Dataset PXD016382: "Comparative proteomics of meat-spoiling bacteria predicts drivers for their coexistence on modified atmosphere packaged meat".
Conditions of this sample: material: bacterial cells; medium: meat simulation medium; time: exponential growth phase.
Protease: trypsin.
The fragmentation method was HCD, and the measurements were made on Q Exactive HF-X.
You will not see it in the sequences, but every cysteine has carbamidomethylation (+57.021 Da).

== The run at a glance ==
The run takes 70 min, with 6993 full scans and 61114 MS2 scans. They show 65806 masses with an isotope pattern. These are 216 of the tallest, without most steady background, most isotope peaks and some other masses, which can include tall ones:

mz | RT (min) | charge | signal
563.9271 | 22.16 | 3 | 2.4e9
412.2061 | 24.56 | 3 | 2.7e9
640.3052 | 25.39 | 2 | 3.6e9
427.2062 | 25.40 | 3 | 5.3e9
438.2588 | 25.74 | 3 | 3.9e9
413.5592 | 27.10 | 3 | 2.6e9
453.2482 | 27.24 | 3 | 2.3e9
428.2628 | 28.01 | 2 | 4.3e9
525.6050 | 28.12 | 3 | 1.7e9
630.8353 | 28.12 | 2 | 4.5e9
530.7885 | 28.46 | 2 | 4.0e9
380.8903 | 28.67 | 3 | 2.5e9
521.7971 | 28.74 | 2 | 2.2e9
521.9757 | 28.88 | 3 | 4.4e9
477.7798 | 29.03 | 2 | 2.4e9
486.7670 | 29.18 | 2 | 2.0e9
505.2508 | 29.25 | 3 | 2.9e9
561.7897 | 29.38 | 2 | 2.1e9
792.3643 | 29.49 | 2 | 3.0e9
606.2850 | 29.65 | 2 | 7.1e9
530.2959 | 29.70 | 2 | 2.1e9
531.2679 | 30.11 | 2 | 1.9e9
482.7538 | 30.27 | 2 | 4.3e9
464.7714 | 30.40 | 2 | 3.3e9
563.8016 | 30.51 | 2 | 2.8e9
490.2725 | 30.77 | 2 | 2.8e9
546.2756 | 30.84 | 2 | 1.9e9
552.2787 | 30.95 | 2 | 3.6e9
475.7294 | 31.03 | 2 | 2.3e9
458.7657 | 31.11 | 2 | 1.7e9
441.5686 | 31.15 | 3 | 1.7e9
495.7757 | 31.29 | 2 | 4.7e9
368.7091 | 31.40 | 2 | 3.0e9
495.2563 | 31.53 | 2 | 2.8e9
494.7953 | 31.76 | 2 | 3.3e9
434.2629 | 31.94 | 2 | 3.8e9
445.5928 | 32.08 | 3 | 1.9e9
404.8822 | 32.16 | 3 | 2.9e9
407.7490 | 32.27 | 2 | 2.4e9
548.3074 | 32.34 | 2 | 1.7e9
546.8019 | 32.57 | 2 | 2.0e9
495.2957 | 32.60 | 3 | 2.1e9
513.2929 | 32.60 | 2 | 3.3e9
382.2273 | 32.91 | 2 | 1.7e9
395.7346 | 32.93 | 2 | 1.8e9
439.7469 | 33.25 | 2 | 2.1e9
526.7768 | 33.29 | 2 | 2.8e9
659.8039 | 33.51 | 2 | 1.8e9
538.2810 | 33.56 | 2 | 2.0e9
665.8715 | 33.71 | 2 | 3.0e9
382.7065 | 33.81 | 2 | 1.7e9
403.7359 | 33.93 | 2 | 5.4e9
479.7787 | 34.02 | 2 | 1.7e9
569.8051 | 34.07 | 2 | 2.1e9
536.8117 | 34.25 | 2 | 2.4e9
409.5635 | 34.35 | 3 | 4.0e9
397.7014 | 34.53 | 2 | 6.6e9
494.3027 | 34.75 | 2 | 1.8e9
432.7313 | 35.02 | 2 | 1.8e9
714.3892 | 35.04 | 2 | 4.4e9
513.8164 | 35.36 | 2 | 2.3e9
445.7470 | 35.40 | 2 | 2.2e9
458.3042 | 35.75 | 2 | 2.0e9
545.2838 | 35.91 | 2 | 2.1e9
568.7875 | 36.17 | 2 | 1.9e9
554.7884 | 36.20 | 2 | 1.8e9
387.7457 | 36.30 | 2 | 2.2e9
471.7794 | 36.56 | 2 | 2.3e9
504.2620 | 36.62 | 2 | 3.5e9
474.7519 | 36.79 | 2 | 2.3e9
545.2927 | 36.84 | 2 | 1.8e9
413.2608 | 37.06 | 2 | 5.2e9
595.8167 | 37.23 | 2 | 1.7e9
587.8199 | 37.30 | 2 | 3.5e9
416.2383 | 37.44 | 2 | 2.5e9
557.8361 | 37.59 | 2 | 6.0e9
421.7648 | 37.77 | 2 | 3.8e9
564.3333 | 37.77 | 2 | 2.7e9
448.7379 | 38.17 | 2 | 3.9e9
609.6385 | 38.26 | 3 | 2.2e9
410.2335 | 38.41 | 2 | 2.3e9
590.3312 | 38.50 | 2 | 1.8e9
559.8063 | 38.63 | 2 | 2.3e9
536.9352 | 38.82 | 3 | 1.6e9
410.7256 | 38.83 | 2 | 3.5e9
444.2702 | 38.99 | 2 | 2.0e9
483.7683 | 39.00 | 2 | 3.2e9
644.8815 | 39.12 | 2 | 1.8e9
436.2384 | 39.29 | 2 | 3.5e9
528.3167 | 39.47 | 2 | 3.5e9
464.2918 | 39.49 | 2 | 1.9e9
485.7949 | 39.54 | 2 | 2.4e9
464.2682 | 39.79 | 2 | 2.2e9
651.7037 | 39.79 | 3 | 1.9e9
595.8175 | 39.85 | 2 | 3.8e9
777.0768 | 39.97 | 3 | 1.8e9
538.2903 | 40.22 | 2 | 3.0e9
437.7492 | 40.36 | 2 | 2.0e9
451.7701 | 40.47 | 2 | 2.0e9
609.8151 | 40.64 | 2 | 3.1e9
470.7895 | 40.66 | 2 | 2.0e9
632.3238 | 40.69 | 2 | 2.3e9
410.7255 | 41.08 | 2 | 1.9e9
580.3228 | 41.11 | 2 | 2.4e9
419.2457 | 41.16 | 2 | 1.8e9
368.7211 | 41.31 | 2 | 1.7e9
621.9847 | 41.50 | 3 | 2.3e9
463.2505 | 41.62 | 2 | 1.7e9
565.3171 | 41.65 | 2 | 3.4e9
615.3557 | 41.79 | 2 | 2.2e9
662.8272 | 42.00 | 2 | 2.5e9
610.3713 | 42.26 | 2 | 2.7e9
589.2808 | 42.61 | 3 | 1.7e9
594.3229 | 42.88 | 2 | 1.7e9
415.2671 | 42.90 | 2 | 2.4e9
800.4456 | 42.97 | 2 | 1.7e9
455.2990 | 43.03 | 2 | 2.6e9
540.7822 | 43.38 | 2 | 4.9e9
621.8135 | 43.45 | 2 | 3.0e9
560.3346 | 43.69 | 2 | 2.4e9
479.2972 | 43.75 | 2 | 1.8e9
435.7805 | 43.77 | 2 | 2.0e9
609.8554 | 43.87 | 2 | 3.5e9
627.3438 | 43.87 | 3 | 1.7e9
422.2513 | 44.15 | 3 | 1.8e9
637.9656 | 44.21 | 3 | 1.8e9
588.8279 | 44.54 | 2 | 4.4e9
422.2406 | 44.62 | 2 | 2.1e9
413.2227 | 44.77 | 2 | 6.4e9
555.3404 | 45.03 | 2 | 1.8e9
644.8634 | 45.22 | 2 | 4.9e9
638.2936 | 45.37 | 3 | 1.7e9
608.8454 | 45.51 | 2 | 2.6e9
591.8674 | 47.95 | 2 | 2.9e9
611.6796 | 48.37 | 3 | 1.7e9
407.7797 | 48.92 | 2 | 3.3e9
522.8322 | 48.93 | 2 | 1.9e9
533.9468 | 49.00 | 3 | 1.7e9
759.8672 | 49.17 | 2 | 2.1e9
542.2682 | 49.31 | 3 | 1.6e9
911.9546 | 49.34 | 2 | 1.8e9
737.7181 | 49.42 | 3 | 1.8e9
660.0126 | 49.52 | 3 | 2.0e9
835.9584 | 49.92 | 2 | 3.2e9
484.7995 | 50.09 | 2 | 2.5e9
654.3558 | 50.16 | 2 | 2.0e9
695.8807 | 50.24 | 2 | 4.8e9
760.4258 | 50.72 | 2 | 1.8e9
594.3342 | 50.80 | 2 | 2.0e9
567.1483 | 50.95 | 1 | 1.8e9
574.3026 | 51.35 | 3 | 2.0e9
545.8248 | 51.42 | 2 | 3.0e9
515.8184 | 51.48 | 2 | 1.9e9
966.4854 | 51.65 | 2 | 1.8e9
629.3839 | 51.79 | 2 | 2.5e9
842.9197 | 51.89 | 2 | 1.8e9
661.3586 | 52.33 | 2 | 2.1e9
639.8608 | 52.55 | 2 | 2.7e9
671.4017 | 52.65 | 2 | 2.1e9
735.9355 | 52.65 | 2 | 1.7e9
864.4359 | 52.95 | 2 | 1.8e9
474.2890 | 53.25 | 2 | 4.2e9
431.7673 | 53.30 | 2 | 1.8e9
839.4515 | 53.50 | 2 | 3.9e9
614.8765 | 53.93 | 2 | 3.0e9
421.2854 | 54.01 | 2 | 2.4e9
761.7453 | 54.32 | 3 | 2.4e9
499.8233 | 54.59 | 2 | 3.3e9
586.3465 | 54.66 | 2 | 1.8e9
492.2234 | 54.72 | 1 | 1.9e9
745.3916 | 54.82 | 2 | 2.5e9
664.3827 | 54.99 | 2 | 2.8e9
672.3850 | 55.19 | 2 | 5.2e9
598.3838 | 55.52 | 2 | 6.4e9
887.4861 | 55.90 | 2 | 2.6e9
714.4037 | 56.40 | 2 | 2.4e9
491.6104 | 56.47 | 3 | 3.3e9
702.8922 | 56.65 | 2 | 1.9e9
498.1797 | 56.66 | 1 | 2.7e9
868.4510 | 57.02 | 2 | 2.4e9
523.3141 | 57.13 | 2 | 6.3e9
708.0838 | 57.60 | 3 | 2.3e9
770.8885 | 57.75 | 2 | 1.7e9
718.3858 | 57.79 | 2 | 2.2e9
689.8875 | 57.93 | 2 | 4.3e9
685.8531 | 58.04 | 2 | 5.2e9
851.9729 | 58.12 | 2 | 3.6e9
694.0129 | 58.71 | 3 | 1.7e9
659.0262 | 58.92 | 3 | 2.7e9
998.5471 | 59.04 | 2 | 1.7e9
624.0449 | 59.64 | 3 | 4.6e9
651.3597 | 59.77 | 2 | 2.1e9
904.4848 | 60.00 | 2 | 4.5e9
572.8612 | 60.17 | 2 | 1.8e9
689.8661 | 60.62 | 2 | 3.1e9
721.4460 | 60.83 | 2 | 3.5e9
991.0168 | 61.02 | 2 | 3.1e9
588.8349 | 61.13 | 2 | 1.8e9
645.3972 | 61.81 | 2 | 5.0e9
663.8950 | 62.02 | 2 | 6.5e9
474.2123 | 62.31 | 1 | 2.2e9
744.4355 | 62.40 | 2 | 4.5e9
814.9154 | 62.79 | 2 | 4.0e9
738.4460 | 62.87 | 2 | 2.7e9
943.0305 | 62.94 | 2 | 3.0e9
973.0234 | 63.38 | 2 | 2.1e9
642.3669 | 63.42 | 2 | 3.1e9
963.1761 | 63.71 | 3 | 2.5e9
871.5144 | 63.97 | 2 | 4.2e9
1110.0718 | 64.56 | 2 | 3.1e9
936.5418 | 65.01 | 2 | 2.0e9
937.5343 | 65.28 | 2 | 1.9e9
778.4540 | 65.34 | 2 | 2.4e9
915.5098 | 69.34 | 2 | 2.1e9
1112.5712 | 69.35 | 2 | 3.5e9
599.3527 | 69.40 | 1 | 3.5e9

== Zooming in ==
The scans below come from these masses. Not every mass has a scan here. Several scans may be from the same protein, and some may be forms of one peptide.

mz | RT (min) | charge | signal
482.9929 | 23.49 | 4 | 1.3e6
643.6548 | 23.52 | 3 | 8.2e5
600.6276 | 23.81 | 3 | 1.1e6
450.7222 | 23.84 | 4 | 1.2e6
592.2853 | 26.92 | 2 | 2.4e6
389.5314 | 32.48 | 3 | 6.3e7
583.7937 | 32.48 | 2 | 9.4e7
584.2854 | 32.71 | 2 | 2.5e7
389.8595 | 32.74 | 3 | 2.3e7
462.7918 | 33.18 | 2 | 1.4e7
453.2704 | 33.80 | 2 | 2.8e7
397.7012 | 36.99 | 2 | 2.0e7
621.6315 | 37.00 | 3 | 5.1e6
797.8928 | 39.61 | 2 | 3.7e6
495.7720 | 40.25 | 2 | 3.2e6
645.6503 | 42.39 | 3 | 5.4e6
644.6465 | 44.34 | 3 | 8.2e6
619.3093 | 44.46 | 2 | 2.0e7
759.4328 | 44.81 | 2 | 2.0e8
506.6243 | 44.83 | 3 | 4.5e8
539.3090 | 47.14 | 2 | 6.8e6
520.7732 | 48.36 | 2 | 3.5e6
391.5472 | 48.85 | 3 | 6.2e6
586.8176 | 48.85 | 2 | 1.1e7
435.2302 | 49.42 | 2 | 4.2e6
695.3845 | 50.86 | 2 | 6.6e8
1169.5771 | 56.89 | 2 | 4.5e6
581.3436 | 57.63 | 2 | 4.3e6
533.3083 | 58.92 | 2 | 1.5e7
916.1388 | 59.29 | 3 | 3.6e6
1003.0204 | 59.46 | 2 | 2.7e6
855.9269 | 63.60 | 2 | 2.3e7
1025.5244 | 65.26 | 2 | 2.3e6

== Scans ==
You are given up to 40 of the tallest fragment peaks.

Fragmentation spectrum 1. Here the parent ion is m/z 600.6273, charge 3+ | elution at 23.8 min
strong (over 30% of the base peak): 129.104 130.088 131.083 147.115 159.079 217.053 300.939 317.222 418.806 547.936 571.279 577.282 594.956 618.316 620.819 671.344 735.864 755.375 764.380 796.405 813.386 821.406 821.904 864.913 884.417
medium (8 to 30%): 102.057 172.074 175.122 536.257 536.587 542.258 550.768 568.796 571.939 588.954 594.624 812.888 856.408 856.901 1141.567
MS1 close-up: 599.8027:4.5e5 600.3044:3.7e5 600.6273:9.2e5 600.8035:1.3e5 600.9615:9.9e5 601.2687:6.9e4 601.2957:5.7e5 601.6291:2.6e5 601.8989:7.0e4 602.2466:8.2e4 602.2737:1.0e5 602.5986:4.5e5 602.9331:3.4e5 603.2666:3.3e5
Rank 1: ASNGETVEKEHGEDGIK
Assignment confidence: 99%
Competing matches: none close
Protein: Multidrug resistance ABC transporter ATP-binding and permease protein (CKN69_01280, A0A7Z8D3A3)
What each peak is: 147.115 = y(1); 317.222 = y(3); 618.316 = y(6); 755.375 = y(7); 884.417 = y(8); 1141.567 = y(10); 571.279 = y(10)²⁺; 620.819 = y(11)²⁺; 671.344 = y(12)²⁺; 735.864 = y(13)²⁺; 764.380 = y(14)²⁺; 821.406 = y(15)²⁺; 547.936 = y(15)³⁺; 864.913 = y(16)²⁺; 159.079 = b(2); 129.104 = y(1)-H2O; 130.088 = y(1)-NH3; 812.888 = y(15)-NH3²⁺; 856.408 = y(16)-NH3²⁺; 131.083 = a(2); 594.624 = prec-H2O³⁺; 594.956 = prec-NH3³⁺; 172.074 = internal-NG; 102.057 = imm. E; 821.904 = y(15)²⁺+i

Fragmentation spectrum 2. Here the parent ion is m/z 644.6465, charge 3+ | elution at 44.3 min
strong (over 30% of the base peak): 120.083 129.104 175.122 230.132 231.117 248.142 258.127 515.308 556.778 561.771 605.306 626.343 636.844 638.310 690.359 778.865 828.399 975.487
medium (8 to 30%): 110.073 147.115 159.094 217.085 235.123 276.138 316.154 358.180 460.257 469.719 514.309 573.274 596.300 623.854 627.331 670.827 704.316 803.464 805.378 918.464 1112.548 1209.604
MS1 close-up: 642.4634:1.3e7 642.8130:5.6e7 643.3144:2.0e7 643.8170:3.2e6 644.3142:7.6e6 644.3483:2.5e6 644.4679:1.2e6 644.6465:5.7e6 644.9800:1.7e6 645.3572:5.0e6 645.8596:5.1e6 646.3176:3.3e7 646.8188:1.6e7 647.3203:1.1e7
Rank 1: QFVSEMPHGLDTEVGER with an M+1 precursor
Assignment confidence: 99%
Competing matches: none close
Protein: Multidrug resistance ABC transporter ATP-binding and permease protein (CKN69_01280, A0A7Z8D3A3)
What each peak is: 175.122 = y(1); 460.257 = y(4); 805.378 = y(7); 918.464 = y(8); 975.487 = y(9); 1112.548 = y(10); 556.778 = y(10)²⁺; 1209.604 = y(11); 605.306 = y(11)²⁺; 670.827 = y(12)²⁺; 778.865 = y(14)²⁺; 828.399 = y(15)²⁺; 276.138 = b(2); 596.300 = y(11)-H2O²⁺; 258.127 = b(2)-H2O; 358.180 = b(3)-NH3; 573.274 = b(5)-H2O; 704.316 = b(6)-H2O; 469.719 = b(8)-H2O²⁺; 248.142 = a(2); 638.310 = prec-H2O³⁺; 217.085 = internal-SE; 235.123 = internal-PH; 316.154 = internal-VSE; 110.073 = imm. H; 120.083 = imm. F

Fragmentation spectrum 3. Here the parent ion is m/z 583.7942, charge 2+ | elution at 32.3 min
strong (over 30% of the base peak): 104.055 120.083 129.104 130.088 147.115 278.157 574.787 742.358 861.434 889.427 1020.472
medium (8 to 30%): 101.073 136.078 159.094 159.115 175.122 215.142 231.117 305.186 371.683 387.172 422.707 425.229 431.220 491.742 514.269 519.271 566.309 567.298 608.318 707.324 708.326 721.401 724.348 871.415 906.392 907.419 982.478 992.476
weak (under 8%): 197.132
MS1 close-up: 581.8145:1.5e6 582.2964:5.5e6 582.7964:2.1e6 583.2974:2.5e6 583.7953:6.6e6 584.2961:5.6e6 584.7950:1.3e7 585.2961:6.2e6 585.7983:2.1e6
Rank 1: ELRDNNFMK
Assignment confidence: 99%
Competing matches: none close
Protein: Large ribosomal subunit protein uL14 (rplN, A0A2R7ZTY3)
What each peak is: 147.115 = y(1); 278.157 = y(2); 425.229 = y(3); 519.271 = y(8)²⁺; 514.269 = b(4); 742.358 = b(6); 371.683 = b(6)²⁺; 889.427 = b(7); 1020.472 = b(8); 129.104 = y(1)-H2O; 130.088 = y(1)-NH3; 907.419 = y(7)-NH3; 724.348 = b(6)-H2O; 871.415 = b(7)-H2O; 215.142 = a(2); 861.434 = a(7); 992.476 = a(8); 574.787 = prec-H2O²⁺; 104.055 = imm. M; 120.083 = imm. F

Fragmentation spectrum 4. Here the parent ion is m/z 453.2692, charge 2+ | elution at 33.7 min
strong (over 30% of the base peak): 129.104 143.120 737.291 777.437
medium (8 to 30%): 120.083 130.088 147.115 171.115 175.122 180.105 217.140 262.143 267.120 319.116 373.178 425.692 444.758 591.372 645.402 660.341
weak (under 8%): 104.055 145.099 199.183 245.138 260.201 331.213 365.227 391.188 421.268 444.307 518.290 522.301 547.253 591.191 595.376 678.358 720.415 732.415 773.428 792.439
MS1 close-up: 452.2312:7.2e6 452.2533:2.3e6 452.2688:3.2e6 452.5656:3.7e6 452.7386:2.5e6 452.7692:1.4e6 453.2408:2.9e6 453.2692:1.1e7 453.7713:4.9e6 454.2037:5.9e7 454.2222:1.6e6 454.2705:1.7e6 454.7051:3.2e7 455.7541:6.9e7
Rank 1: KGEFLVGR
Assignment confidence: 99%
Competing matches: none close
Protein: UPF0637 protein CKN69_11950 (CKN69_11950, A0A2R8A169)
What each peak is: 175.122 = y(1); 331.213 = y(3); 591.372 = y(5); 720.415 = y(6); 777.437 = y(7); 444.758 = prec-NH3²⁺; 120.083 = imm. F

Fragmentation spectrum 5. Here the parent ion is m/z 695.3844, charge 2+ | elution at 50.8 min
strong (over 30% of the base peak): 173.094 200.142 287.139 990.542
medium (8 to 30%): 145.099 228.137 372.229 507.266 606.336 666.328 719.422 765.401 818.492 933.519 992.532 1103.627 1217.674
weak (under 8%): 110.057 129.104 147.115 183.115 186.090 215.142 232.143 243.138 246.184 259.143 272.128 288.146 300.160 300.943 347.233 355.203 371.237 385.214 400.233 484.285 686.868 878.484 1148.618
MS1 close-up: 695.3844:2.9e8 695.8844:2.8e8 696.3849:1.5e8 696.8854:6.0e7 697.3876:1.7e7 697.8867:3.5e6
Rank 1: TANIGDVIVCTVK
Assignment confidence: 99%
Competing matches: none close
Protein: Large ribosomal subunit protein uL14 (rplN, A0A2R7ZTY3)
What each peak is: 147.115 = y(1); 246.184 = y(2); 347.233 = y(3); 507.266 = y(4); 606.336 = y(5); 719.422 = y(6); 818.492 = y(7); 933.519 = y(8); 990.542 = y(9); 1103.627 = y(10); 1217.674 = y(11); 173.094 = b(2); 287.139 = b(3); 129.104 = y(1)-H2O; 145.099 = a(2); 259.143 = a(3); 686.868 = prec-NH3²⁺; 186.090 = internal-AN; 200.142 = internal-NI-CO; 228.137 = internal-NI; 272.128 = internal-GDV; 385.214 = internal-IGDV
Likely also present: LEGVNLVYVGDGR/2 at m/z 695.88, with 232.143 = y(2); 243.138 = b(2); 300.160 = b(3); 666.328 = y(6); 765.401 = y(7); 878.484 = y(8); 992.532 = y(9); 1148.618 = y(11)

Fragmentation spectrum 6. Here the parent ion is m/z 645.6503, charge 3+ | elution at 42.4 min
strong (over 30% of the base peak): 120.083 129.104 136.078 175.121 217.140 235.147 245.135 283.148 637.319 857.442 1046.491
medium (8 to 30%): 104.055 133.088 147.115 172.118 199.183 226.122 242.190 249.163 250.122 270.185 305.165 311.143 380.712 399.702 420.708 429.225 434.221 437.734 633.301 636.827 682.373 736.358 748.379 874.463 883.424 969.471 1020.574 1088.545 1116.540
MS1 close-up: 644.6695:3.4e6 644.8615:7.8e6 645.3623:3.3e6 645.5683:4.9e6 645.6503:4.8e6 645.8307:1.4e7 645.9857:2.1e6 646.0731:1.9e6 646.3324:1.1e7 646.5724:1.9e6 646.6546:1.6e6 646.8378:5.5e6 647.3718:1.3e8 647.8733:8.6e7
Rank 1: FYEPQAGEMSIGNHNLK
Assignment confidence: 90%
Competing matches: none close
Protein: a variant or close relative of Multidrug resistance ABC transporter ATP-binding and permease protein (CKN69_01280, A0A7Z8D3A3)
What each peak is: 147.115 = y(1); 682.373 = y(6); 748.379 = y(14)²⁺; 311.143 = b(2); 283.148 = a(2); 104.055 = imm. M; 120.083 = imm. F; 136.078 = imm. Y

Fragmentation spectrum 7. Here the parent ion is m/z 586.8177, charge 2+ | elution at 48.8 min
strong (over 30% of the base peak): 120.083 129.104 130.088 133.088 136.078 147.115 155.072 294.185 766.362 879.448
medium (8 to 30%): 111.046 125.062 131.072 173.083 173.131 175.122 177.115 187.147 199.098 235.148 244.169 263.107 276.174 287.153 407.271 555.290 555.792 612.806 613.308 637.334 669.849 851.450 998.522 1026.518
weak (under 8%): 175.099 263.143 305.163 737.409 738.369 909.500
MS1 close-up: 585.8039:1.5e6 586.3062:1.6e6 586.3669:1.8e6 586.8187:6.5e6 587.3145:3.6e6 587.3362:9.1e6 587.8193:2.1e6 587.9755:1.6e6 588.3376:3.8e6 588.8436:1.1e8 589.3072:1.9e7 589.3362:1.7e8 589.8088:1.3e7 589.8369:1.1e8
Rank 1: FREFGELFK
Assignment confidence: 90%
Competing matches: none close
Protein: UPF0637 protein CKN69_11950 (CKN69_11950, A0A2R8A169)
What each peak is: 147.115 = y(1); 294.185 = y(2); 407.271 = y(3); 766.362 = b(6); 879.448 = b(7); 1026.518 = b(8); 129.104 = y(1)-H2O; 130.088 = y(1)-NH3; 276.174 = y(2)-H2O; 287.153 = b(2)-NH3; 738.369 = a(6); 851.450 = a(7); 998.522 = a(8); 120.083 = imm. F

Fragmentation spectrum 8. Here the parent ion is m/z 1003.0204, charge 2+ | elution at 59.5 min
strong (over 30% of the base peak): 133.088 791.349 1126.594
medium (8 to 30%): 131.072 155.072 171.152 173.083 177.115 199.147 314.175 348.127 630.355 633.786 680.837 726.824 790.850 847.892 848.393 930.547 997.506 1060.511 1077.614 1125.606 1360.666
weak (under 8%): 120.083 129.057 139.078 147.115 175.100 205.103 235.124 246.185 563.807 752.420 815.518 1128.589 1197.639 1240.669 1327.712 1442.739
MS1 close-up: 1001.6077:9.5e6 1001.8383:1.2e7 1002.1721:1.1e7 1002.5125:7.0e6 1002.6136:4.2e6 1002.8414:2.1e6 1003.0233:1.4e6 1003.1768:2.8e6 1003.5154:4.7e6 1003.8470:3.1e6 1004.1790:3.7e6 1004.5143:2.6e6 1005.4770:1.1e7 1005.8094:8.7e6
Rank 1: VVDFTDSYFDAGQSLLVK with an M+1 precursor
Assignment confidence: 90%
Competing matches: none close
Protein: Glutamine ABC transporter substrate-binding protein (CKN69_05355, A0A7Z8CYQ1)
What each peak is: 147.115 = y(1); 246.185 = y(2); 815.518 = y(8); 930.547 = y(9); 1077.614 = y(10); 1240.669 = y(11); 1327.712 = y(12); 1442.739 = y(13); 199.147 = b(2); 314.175 = b(3); 171.152 = a(2); 120.083 = imm. F

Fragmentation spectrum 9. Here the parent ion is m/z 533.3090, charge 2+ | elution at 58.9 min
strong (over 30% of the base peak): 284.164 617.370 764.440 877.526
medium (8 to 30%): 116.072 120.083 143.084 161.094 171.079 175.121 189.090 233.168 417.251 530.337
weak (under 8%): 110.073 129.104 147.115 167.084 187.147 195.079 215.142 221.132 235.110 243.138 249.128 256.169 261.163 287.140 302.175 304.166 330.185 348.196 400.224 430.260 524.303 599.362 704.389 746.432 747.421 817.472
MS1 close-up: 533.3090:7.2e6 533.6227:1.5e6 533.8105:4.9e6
Rank 1: STIFSLLER
Assignment confidence: 99%
Competing matches: none close
Protein: Multidrug resistance ABC transporter ATP-binding and permease protein (CKN69_01280, A0A7Z8D3A3)
What each peak is: 175.121 = y(1); 304.166 = y(2); 417.251 = y(3); 530.337 = y(4); 617.370 = y(5); 764.440 = y(6); 877.526 = y(7); 189.090 = b(2); 302.175 = b(3); 287.140 = y(2)-NH3; 400.224 = y(3)-NH3; 599.362 = y(5)-H2O; 746.432 = y(6)-H2O; 430.260 = y(7)-H2O²⁺; 171.079 = b(2)-H2O; 284.164 = b(3)-H2O; 161.094 = a(2); 524.303 = prec-H2O²⁺; 187.147 = internal-TI-CO; 215.142 = internal-TI; 233.168 = internal-IF-CO; 235.110 = internal-FS; 243.138 = internal-LE; 261.163 = internal-IF; 330.185 = internal-IFS-H2O; 348.196 = internal-IFS; 120.083 = imm. F

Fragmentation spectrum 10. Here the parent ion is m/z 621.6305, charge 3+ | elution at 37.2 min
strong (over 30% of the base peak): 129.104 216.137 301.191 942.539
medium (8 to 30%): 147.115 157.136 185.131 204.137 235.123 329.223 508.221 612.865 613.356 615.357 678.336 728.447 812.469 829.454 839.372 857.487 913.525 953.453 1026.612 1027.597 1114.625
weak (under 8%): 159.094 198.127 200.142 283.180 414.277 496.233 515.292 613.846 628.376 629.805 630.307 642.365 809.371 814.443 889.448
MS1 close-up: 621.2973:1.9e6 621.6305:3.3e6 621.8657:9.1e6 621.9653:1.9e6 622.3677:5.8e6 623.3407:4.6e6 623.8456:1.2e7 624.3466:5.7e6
Rank 1: TKNPPNDTWMAVSCNK
Assignment confidence: 80%
Competing matches: none close
Protein: UPF0637 protein CKN69_11950 (CKN69_11950, A0A2R8A169), if the peptide is right
What each peak is: 147.115 = y(1); 508.221 = y(4); 678.336 = y(6); 809.371 = y(7); 159.094 = imm. W

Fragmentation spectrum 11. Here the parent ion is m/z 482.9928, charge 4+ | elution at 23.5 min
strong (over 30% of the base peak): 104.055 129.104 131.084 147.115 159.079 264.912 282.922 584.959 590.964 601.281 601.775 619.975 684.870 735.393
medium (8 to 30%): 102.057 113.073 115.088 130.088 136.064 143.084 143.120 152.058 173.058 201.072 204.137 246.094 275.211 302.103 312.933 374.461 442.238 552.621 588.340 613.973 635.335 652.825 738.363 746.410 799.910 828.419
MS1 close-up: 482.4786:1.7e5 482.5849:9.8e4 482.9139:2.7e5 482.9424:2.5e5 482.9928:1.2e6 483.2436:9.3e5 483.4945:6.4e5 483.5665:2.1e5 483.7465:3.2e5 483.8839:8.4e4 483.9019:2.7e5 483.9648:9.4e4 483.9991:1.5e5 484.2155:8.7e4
Against scan 1, the neutral mass is about 129.08 Da heavier. The peaks in common include scan 1's b(2) and y(1). Shifted by that mass, divided by the ion's charge: scan 1's y(15)³⁺ to 590.964 (y(16)³⁺ here).
Rank 1: ASN(deam)GETVEKEHGEDGIKK
Assignment confidence: 90%
Competing matches: none close
Protein: Multidrug resistance ABC transporter ATP-binding and permease protein (CKN69_01280, A0A7Z8D3A3)
What each peak is: 147.115 = y(1); 275.211 = y(2); 746.410 = y(7); 442.238 = y(8)²⁺; 635.335 = y(11)²⁺; 684.870 = y(12)²⁺; 735.393 = y(13)²⁺; 799.910 = y(14)²⁺; 828.419 = y(15)²⁺; 552.621 = y(15)³⁺; 590.964 = y(16)³⁺; 619.975 = y(17)³⁺; 159.079 = b(2); 129.104 = y(1)-H2O; 130.088 = y(1)-NH3; 131.084 = a(2); 173.058 = internal-N(deam)G; 302.103 = internal-N(deam)GE; 102.057 = imm. E

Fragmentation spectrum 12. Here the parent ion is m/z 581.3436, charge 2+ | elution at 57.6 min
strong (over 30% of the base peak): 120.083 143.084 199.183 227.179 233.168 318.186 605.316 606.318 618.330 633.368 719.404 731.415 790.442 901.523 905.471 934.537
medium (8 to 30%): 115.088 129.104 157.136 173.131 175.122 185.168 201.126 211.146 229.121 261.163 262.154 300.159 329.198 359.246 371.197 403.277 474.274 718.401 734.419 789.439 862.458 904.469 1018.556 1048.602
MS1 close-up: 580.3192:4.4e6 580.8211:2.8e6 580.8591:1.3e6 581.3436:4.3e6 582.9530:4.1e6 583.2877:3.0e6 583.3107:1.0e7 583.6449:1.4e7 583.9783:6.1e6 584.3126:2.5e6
Rank 1: LFGLINIESR
Assignment confidence: 99%
Competing matches: none close
Protein: Glutamine ABC transporter substrate-binding protein (CKN69_05355, A0A7Z8CYQ1)
What each peak is: 175.122 = y(1); 262.154 = y(2); 618.330 = y(5); 731.415 = y(6); 901.523 = y(8); 1048.602 = y(9); 261.163 = b(2); 318.186 = b(3); 233.168 = a(2); 120.083 = imm. F

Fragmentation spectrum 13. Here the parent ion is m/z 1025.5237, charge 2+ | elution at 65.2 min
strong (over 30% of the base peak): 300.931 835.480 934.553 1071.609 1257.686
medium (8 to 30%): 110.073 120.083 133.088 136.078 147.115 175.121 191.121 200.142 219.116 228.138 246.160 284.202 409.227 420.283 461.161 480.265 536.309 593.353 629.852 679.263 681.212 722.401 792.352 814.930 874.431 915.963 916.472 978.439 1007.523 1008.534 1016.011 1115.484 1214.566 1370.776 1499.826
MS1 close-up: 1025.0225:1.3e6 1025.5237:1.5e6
Rank 1: AFSDEELWHVLELAYAR with an M+1 precursor
Assignment confidence: 99%
Competing matches: none close
Protein: Multidrug resistance ABC transporter ATP-binding and permease protein (CKN69_01280, A0A7Z8D3A3)
What each peak is: 175.121 = y(1); 246.160 = y(2); 409.227 = y(3); 480.265 = y(4); 593.353 = y(5); 722.401 = y(6); 835.480 = y(7); 934.553 = y(8); 1071.609 = y(9); 536.309 = y(9)²⁺; 1257.686 = y(10); 1370.776 = y(11); 1499.826 = y(12); 814.930 = y(13)²⁺; 915.963 = y(15)²⁺; 219.116 = b(2); 679.263 = b(6); 792.352 = b(7); 978.439 = b(8); 1115.484 = b(9); 1214.566 = b(10); 191.121 = a(2); 1016.011 = prec-H2O²⁺; 461.161 = internal-SDEE; 110.073 = imm. H; 120.083 = imm. F; 136.078 = imm. Y; 916.472 = y(15)²⁺+i

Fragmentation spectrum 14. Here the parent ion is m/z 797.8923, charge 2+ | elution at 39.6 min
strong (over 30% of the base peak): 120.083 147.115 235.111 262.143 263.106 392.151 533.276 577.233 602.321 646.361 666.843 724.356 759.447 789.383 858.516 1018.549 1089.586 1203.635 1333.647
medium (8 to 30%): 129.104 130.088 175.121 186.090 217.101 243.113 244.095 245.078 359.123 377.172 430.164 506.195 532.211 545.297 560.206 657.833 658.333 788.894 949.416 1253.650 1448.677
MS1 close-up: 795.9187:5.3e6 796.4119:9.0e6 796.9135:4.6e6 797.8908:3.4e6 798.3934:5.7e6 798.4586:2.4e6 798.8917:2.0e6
Rank 1: FDENACVIIRDDK
Assignment confidence: 99%
Competing matches: none close
Protein: Large ribosomal subunit protein uL14 (rplN, A0A2R7ZTY3)
What each peak is: 147.115 = y(1); 262.143 = y(2); 377.172 = y(3); 533.276 = y(4); 646.361 = y(5); 759.447 = y(6); 858.516 = y(7); 1018.549 = y(8); 1089.586 = y(9); 545.297 = y(9)²⁺; 1203.635 = y(10); 602.321 = y(10)²⁺; 666.843 = y(11)²⁺; 724.356 = y(12)²⁺; 263.106 = b(2); 392.151 = b(3); 506.195 = b(4); 577.233 = b(5); 949.416 = b(8); 1333.647 = b(11); 1448.677 = b(12); 129.104 = y(1)-H2O; 130.088 = y(1)-NH3; 657.833 = y(11)-H2O²⁺; 658.333 = y(11)-NH3²⁺; 560.206 = b(5)-NH3; 235.111 = a(2); 789.383 = prec-NH3²⁺; 186.090 = internal-NA; 244.095 = internal-EN; 245.078 = internal-DE; 359.123 = internal-DEN; 430.164 = internal-DENA; 120.083 = imm. F

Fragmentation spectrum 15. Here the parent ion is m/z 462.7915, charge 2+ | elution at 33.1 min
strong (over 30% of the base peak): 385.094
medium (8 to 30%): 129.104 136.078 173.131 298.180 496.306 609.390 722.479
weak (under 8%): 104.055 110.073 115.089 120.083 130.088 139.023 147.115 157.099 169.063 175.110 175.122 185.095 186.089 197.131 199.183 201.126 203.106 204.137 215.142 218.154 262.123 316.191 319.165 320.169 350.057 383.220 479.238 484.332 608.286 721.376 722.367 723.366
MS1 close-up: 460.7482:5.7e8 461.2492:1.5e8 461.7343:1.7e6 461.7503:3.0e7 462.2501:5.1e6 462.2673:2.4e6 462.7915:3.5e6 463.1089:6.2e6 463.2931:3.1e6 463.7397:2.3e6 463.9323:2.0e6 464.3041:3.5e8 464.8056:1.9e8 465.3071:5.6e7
Rank 1: TTLIIAHR
Assignment confidence: 98%
Competing matches: none close
Protein: Multidrug resistance ABC transporter ATP-binding and permease protein (CKN69_01280, A0A7Z8D3A3)
What each peak is: 175.122 = y(1); 383.220 = y(3); 496.306 = y(4); 609.390 = y(5); 722.479 = y(6); 203.106 = b(2); 316.191 = b(3); 185.095 = b(2)-H2O; 298.180 = b(3)-H2O; 175.110 = a(2); 110.073 = imm. H

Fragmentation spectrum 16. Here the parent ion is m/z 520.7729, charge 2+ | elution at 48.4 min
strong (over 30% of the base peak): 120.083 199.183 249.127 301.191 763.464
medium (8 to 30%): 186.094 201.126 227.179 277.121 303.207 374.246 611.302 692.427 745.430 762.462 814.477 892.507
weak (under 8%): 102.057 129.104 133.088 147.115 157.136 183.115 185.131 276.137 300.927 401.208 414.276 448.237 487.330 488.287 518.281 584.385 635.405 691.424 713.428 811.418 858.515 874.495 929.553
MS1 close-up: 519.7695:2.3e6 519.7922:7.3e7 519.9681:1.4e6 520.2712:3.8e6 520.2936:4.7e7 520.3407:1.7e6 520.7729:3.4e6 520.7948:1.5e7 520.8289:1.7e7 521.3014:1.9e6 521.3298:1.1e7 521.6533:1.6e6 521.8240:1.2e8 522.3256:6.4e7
Rank 1: EVSLYSWR with an M+1 precursor
Assignment confidence: 50%
Competing matches: none close
Protein: Multidrug resistance ABC transporter ATP-binding and permease protein (CKN69_01280, A0A7Z8D3A3), if the peptide is right
What each peak is: 448.237 = y(3); 611.302 = y(4); 811.418 = y(6); 102.057 = a(1); 201.126 = a(2)

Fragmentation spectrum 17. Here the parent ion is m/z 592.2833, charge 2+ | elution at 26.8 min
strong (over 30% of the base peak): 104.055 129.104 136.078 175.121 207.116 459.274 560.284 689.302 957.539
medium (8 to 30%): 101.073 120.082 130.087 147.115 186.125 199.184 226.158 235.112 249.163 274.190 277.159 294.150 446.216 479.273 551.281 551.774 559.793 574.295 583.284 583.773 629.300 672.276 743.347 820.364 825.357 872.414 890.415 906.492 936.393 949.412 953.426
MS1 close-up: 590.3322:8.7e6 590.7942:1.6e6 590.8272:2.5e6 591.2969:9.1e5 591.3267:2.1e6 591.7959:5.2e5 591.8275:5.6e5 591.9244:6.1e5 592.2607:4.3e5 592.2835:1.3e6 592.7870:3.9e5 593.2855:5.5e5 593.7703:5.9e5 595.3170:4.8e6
Rank 1: ELRDN(deam)NFM(ox)K
Assignment confidence: 45%
Competing matches: none close
Protein: Large ribosomal subunit protein uL14 (rplN, A0A2R7ZTY3), if the peptide is right
What each peak is: 147.115 = y(1); 294.150 = y(2); 629.300 = b(5); 890.415 = b(7); 130.087 = y(1)-NH3; 104.055 = imm. M; 120.082 = imm. F

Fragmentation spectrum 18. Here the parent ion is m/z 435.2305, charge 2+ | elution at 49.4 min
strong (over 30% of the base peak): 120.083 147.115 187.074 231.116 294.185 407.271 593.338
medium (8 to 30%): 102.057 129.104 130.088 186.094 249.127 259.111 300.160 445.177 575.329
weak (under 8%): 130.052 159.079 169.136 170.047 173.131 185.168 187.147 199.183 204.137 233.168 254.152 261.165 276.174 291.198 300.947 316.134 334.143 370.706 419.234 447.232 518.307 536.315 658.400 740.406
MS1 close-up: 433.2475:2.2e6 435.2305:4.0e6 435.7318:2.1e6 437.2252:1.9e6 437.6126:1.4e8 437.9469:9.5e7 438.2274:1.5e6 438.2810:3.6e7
Against scan 7, the neutral mass is about 303.17 Da lighter. Recurring here: scan 7's y(1), y(2) and y(3).
Rank 1: EFGELFK
Assignment confidence: 99%
Competing matches: none close
Protein: UPF0637 protein CKN69_11950 (CKN69_11950, A0A2R8A169)
What each peak is: 147.115 = y(1); 294.185 = y(2); 407.271 = y(3); 536.315 = y(4); 593.338 = y(5); 740.406 = y(6); 370.706 = y(6)²⁺; 334.143 = b(3); 129.104 = y(1)-H2O; 130.088 = y(1)-NH3; 276.174 = y(2)-H2O; 518.307 = y(4)-H2O; 575.329 = y(5)-H2O; 259.111 = b(2)-H2O; 316.134 = b(3)-H2O; 445.177 = b(4)-H2O; 102.057 = a(1); 249.127 = a(2); 159.079 = internal-GE-CO; 187.074 = internal-GE; 233.168 = internal-LF-CO; 261.165 = internal-LF; 300.160 = internal-GEL; 447.232 = internal-FGEL; 120.083 = imm. F

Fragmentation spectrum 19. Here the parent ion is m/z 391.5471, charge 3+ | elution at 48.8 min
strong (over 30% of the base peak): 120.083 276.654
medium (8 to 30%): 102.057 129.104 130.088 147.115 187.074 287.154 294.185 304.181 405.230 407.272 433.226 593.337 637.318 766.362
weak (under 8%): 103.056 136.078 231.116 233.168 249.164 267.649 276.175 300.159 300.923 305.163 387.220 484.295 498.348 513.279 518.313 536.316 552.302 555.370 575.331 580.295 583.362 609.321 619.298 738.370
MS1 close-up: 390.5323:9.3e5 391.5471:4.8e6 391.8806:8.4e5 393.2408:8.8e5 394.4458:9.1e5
Same neutral mass as scan 7, in a different charge state and at about the same time. Shared peaks include scan 7's b(6), y(1), y(2) and y(3).
Rank 1: FREFGELFK
Assignment confidence: 99%
Competing matches: none close
Protein: UPF0637 protein CKN69_11950 (CKN69_11950, A0A2R8A169)
What each peak is: 147.115 = y(1); 294.185 = y(2); 407.272 = y(3); 536.316 = y(4); 593.337 = y(5); 513.279 = y(8)²⁺; 304.181 = b(2); 433.226 = b(3); 580.295 = b(4); 637.318 = b(5); 766.362 = b(6); 129.104 = y(1)-H2O; 130.088 = y(1)-NH3; 276.175 = y(2)-H2O; 575.331 = y(5)-H2O; 287.154 = b(2)-NH3; 405.230 = a(3); 552.302 = a(4); 609.321 = a(5); 738.370 = a(6); 187.074 = internal-GE; 300.159 = internal-GEL; 102.057 = imm. E; 120.083 = imm. F

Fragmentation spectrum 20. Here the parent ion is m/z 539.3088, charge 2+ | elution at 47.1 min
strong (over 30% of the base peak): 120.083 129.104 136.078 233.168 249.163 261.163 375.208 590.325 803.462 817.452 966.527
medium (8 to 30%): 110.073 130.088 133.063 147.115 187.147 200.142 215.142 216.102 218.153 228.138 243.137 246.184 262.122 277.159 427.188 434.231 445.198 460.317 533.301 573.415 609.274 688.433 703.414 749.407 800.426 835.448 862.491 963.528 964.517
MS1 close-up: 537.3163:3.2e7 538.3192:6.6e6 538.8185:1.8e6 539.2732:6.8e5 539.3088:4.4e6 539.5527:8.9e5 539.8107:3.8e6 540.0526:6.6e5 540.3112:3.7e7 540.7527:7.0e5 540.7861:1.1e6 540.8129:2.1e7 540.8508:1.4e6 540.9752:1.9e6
Rank 1: LFNIGVSEAK
Assignment confidence: 99%
Competing matches: none close
Protein: Multidrug resistance ABC transporter ATP-binding and permease protein (CKN69_01280, A0A7Z8D3A3)
What each peak is: 147.115 = y(1); 218.153 = y(2); 434.231 = y(4); 533.301 = y(5); 590.325 = y(6); 703.414 = y(7); 817.452 = y(8); 964.517 = y(9); 261.163 = b(2); 375.208 = b(3); 129.104 = y(1)-H2O; 130.088 = y(1)-NH3; 200.142 = y(2)-H2O; 800.426 = y(8)-NH3; 233.168 = a(2); 228.138 = internal-NI; 262.122 = internal-FN; 120.083 = imm. F

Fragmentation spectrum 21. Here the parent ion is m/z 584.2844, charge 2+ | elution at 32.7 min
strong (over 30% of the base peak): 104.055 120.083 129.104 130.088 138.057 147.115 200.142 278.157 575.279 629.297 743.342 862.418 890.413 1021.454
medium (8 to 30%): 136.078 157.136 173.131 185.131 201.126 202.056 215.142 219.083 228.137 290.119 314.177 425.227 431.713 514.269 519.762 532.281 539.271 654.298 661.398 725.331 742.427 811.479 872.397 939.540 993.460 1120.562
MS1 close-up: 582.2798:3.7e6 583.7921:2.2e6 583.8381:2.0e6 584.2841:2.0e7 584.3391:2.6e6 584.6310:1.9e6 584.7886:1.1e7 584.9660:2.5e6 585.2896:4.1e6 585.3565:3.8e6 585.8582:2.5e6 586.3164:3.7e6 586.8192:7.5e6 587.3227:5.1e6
Compared with scan 3, the neutral mass is about 0.98 Da heavier. Recurring here: scan 3's b(4), y(1), y(2) and y(3). Moved by the same mass, divided by the ion's charge: scan 3's b(6) to 743.342, b(7) to 890.413, b(8) to 1021.454, y(8)²⁺ to 519.762.
Rank 1: ELRDN(deam)NFMK
Assignment confidence: 99%
Competing matches: none close
Protein: Large ribosomal subunit protein uL14 (rplN, A0A2R7ZTY3)
What each peak is: 147.115 = y(1); 278.157 = y(2); 425.227 = y(3); 539.271 = y(4); 654.298 = y(5); 519.762 = y(8)²⁺; 514.269 = b(4); 629.297 = b(5); 743.342 = b(6); 890.413 = b(7); 1021.454 = b(8); 129.104 = y(1)-H2O; 130.088 = y(1)-NH3; 725.331 = b(6)-H2O; 872.397 = b(7)-H2O; 215.142 = a(2); 862.418 = a(7); 993.460 = a(8); 575.279 = prec-H2O²⁺; 104.055 = imm. M; 120.083 = imm. F

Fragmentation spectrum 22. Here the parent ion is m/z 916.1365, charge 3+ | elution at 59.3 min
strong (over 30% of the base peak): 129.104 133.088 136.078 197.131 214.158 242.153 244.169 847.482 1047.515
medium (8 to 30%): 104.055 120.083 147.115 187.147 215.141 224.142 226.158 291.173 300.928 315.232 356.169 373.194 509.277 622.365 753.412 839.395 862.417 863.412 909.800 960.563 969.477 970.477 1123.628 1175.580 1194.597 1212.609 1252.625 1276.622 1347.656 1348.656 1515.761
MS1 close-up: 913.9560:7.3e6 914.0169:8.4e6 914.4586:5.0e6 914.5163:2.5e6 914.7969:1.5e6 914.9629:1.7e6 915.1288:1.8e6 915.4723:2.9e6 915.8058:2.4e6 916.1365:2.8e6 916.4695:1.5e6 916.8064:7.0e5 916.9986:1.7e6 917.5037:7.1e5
Rank 1: QLMADDSILKNPAATQMYMLNTFK with an M+2 precursor
Assignment confidence: 85%
Competing matches: none close
Protein: UPF0637 protein CKN69_11950 (CKN69_11950, A0A2R8A169)
What each peak is: 147.115 = y(1); 509.277 = y(4); 622.365 = y(5); 753.412 = y(6); 1047.515 = y(8); 1175.580 = y(9); 1276.622 = y(10); 1347.656 = y(11); 1515.761 = y(13); 242.153 = b(2); 373.194 = b(3); 129.104 = y(1)-H2O; 224.142 = b(2)-H2O; 356.169 = b(3)-NH3; 969.477 = b(9)-H2O; 970.477 = b(9)-NH3; 1212.609 = b(11)-NH3; 214.158 = a(2); 909.800 = prec-NH3³⁺; 104.055 = imm. M; 120.083 = imm. F; 136.078 = imm. Y; 1348.656 = y(11)+i

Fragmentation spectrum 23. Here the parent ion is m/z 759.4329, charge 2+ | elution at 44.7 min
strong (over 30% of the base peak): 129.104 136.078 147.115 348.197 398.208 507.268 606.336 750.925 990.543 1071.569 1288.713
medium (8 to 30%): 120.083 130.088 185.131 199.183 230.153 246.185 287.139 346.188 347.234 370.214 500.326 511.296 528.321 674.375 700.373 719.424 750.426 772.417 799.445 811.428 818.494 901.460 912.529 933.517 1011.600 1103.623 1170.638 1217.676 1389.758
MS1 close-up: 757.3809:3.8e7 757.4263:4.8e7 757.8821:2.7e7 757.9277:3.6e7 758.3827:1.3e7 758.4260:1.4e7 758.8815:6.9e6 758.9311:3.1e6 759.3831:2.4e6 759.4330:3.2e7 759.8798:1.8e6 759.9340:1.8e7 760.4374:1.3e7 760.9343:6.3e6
Against scan 5, the neutral mass is about 128.10 Da heavier. Recurring here: scan 5's y(4), y(5), y(6), y(7), y(8), y(9), y(10) and y(11).
Rank 1: KTANIGDVIVCTVK
Assignment confidence: 99%
Competing matches: none close
Protein: Large ribosomal subunit protein uL14 (rplN, A0A2R7ZTY3)
What each peak is: 147.115 = y(1); 246.185 = y(2); 347.234 = y(3); 507.268 = y(4); 606.336 = y(5); 719.424 = y(6); 818.494 = y(7); 933.517 = y(8); 990.543 = y(9); 1103.623 = y(10); 1217.676 = y(11); 1288.713 = y(12); 1389.758 = y(13); 230.153 = b(2); 528.321 = b(5); 700.373 = b(7); 799.445 = b(8); 912.529 = b(9); 1011.600 = b(10); 129.104 = y(1)-H2O; 130.088 = y(1)-NH3; 398.208 = b(4)-NH3; 511.296 = b(5)-NH3; 500.326 = a(5); 750.426 = prec-H2O²⁺; 750.925 = prec-NH3²⁺; 287.139 = internal-TAN
Likely also present: ALYVGIEQAQVGNR/2 at m/z 759.42, with 185.131 = b(2); 346.188 = y(3); 348.197 = b(3); 772.417 = y(7); 901.460 = y(8); 1071.569 = y(10); 1170.638 = y(11)

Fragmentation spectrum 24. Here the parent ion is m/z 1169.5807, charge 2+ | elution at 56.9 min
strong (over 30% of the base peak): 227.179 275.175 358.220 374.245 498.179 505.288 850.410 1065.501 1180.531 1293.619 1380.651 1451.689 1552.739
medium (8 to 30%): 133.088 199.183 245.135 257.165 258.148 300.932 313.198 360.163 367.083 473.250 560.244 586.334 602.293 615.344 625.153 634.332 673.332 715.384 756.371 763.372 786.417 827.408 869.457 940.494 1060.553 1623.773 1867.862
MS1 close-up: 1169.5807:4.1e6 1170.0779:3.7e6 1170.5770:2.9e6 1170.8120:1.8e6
Rank 1: ILMLDEATASLDSQSEEMVQK
Assignment confidence: 99%
Competing matches: none close
Protein: Multidrug resistance ABC transporter ATP-binding and permease protein (CKN69_01280, A0A7Z8D3A3)
What each peak is: 275.175 = y(2); 374.245 = y(3); 505.288 = y(4); 634.332 = y(5); 763.372 = y(6); 850.410 = y(7); 1065.501 = y(9); 1180.531 = y(10); 1293.619 = y(11); 1380.651 = y(12); 1451.689 = y(13); 1552.739 = y(14); 1623.773 = y(15); 1867.862 = y(17); 227.179 = b(2); 358.220 = b(3); 586.334 = b(5); 715.384 = b(6); 786.417 = b(7); 257.165 = y(2)-H2O; 258.148 = y(2)-NH3; 869.457 = b(8)-H2O; 940.494 = b(9)-H2O; 199.183 = a(2); 245.135 = internal-LM; 360.163 = internal-MLD; 473.250 = internal-LMLD

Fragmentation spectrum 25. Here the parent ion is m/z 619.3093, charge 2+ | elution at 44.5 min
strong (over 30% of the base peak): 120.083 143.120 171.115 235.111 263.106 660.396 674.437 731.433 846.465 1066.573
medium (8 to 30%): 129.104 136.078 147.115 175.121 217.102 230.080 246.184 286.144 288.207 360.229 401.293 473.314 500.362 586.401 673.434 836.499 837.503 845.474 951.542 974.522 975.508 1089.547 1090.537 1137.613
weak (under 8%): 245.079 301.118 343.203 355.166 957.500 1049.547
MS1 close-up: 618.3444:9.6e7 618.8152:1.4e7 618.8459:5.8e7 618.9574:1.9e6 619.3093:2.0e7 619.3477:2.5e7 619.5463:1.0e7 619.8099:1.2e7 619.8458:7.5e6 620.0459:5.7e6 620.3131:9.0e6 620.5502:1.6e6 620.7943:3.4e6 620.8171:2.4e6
Rank 1: FDEN(deam)ACVIIR
Assignment confidence: 95%
Competing matches: none close
Protein: Large ribosomal subunit protein uL14 (rplN, A0A2R7ZTY3)
What each peak is: 175.121 = y(1); 288.207 = y(2); 401.293 = y(3); 500.362 = y(4); 660.396 = y(5); 731.433 = y(6); 846.465 = y(7); 975.508 = y(8); 1090.537 = y(9); 263.106 = b(2); 957.500 = y(8)-H2O; 235.111 = a(2); 245.079 = internal-DE; 120.083 = imm. F

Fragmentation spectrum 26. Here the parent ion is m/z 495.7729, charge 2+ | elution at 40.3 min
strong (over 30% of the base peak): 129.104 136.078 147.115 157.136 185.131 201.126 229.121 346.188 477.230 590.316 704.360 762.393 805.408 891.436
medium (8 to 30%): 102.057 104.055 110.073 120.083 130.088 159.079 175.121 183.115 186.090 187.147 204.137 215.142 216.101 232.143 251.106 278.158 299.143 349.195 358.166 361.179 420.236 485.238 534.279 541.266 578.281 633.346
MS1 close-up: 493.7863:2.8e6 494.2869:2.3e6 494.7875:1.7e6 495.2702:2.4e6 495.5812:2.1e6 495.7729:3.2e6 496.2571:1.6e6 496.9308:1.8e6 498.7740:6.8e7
Rank 1: ALTNLMNGR with an M+1 precursor
Assignment confidence: 99%
Competing matches: none close
Protein: Multidrug resistance ABC transporter ATP-binding and permease protein (CKN69_01280, A0A7Z8D3A3)
What each peak is: 175.121 = y(1); 232.143 = y(2); 346.188 = y(3); 477.230 = y(4); 590.316 = y(5); 704.360 = y(6); 805.408 = y(7); 185.131 = b(2); 157.136 = a(2); 187.147 = internal-LT-CO; 215.142 = internal-LT; 216.101 = internal-TN; 104.055 = imm. M

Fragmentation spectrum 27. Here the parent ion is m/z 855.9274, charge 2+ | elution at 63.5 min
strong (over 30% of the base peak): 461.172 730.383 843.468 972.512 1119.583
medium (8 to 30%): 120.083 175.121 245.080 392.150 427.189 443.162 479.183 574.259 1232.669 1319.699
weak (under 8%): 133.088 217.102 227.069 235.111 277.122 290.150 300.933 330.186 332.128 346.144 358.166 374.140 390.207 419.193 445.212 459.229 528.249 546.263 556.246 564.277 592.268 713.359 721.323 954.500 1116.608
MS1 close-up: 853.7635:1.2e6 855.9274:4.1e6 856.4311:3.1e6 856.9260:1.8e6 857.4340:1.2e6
Rank 1: EDFSIFEIPTLEDR
Assignment confidence: 99%
Competing matches: none close
Protein: UPF0637 protein CKN69_11950 (CKN69_11950, A0A2R8A169)
What each peak is: 175.121 = y(1); 290.150 = y(2); 419.193 = y(3); 730.383 = y(6); 843.468 = y(7); 972.512 = y(8); 1119.583 = y(9); 1232.669 = y(10); 1319.699 = y(11); 245.080 = b(2); 392.150 = b(3); 479.183 = b(4); 592.268 = b(5); 713.359 = y(6)-NH3; 954.500 = y(8)-H2O; 227.069 = b(2)-H2O; 374.140 = b(3)-H2O; 461.172 = b(4)-H2O; 574.259 = b(5)-H2O; 721.323 = b(6)-H2O; 564.277 = a(5); 217.102 = internal-FS-H2O; 235.111 = internal-FS; 277.122 = internal-FE; 358.166 = internal-LED; 390.207 = internal-IFE; 120.083 = imm. F

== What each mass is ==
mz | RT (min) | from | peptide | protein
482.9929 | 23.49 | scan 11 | ASN(deam)GETVEKEHGEDGIKK | Multidrug resistance ABC transporter ATP-binding and permease protein (A0A7Z8D3A3)
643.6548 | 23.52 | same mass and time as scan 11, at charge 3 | ASN(deam)GETVEKEHGEDGIKK | Multidrug resistance ABC transporter ATP-binding and permease protein (A0A7Z8D3A3)
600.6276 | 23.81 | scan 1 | ASNGETVEKEHGEDGIK | Multidrug resistance ABC transporter ATP-binding and permease protein (A0A7Z8D3A3)
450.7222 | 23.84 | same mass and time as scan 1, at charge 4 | ASNGETVEKEHGEDGIK | Multidrug resistance ABC transporter ATP-binding and permease protein (A0A7Z8D3A3)
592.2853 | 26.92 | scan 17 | ELRDN(deam)NFM(ox)K (only a guess) | rplN, if the peptide is right
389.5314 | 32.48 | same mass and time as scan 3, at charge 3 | ELRDNNFMK | rplN
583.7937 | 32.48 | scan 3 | ELRDNNFMK | rplN
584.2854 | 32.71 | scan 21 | ELRDN(deam)NFMK | rplN
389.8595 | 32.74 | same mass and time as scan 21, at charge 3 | ELRDN(deam)NFMK | rplN
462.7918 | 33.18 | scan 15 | TTLIIAHR | Multidrug resistance ABC transporter ATP-binding and permease protein (A0A7Z8D3A3)
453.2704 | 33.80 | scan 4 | KGEFLVGR | UPF0637 protein CKN69_11950 (A0A2R8A169)
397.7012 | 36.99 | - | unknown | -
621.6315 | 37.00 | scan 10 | TKNPPNDTWMAVSCNK (uncertain) | UPF0637 protein CKN69_11950 (A0A2R8A169), if the peptide is right
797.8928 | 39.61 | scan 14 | FDENACVIIRDDK | rplN
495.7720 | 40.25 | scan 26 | ALTNLMNGR with an M+1 precursor | Multidrug resistance ABC transporter ATP-binding and permease protein (A0A7Z8D3A3)
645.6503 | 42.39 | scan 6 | FYEPQAGEMSIGNHNLK | a variant or close relative of Multidrug resistance ABC transporter ATP-binding and permease protein (A0A7Z8D3A3)
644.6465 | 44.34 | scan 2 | QFVSEMPHGLDTEVGER with an M+1 precursor | Multidrug resistance ABC transporter ATP-binding and permease protein (A0A7Z8D3A3)
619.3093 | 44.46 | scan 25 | FDEN(deam)ACVIIR | rplN
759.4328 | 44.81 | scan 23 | KTANIGDVIVCTVK | rplN
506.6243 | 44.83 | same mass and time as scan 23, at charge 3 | KTANIGDVIVCTVK | rplN
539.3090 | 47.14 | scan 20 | LFNIGVSEAK | Multidrug resistance ABC transporter ATP-binding and permease protein (A0A7Z8D3A3)
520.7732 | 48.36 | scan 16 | EVSLYSWR with an M+1 precursor (uncertain) | Multidrug resistance ABC transporter ATP-binding and permease protein (A0A7Z8D3A3), if the peptide is right
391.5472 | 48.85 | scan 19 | FREFGELFK | UPF0637 protein CKN69_11950 (A0A2R8A169)
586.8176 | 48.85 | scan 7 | FREFGELFK | UPF0637 protein CKN69_11950 (A0A2R8A169)
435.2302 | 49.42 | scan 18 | EFGELFK | UPF0637 protein CKN69_11950 (A0A2R8A169)
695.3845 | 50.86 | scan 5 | TANIGDVIVCTVK | rplN
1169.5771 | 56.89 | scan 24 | ILMLDEATASLDSQSEEMVQK | Multidrug resistance ABC transporter ATP-binding and permease protein (A0A7Z8D3A3)
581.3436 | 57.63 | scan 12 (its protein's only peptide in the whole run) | LFGLINIESR | Glutamine ABC transporter substrate-binding protein (A0A7Z8CYQ1) (rests on one peptide)
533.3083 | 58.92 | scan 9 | STIFSLLER | Multidrug resistance ABC transporter ATP-binding and permease protein (A0A7Z8D3A3)
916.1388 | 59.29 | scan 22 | QLMADDSILKNPAATQMYMLNTFK with an M+2 precursor | UPF0637 protein CKN69_11950 (A0A2R8A169)
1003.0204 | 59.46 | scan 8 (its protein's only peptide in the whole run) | VVDFTDSYFDAGQSLLVK with an M+1 precursor | Glutamine ABC transporter substrate-binding protein (A0A7Z8CYQ1) (rests on one peptide)
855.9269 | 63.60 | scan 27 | EDFSIFEIPTLEDR | UPF0637 protein CKN69_11950 (A0A2R8A169)
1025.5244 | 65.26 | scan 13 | AFSDEELWHVLELAYAR with an M+1 precursor | Multidrug resistance ABC transporter ATP-binding and permease protein (A0A7Z8D3A3)

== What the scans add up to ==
- Scans 1, 2, 6, 9, 11, 13, 15, 20, 24 and 26: 10 peptides of Multidrug resistance ABC transporter ATP-binding and permease protein (CKN69_01280, A0A7Z8D3A3) or of its close relatives. Scan 16 may belong here too.
- Scans 3, 5, 14, 21, 23 and 25: 5 peptides of Large ribosomal subunit protein uL14 (rplN, A0A2R7ZTY3). These scans cover residues 31-44, 79-91 and 105-113 of its 122 residues. Scan 17 may belong here too.
- Scans 4, 7, 18, 19, 22 and 27: 5 peptides of UPF0637 protein CKN69_11950 (CKN69_11950, A0A2R8A169). These scans cover residues 9-22, 34-42 and 163-194 of its 211 residues. Scan 10 may belong here too.
- Scans 8 and 12: 2 peptides of Glutamine ABC transporter substrate-binding protein (CKN69_05355, A0A7Z8CYQ1). These scans cover residues 51-60 and 119-136 of its 263 residues.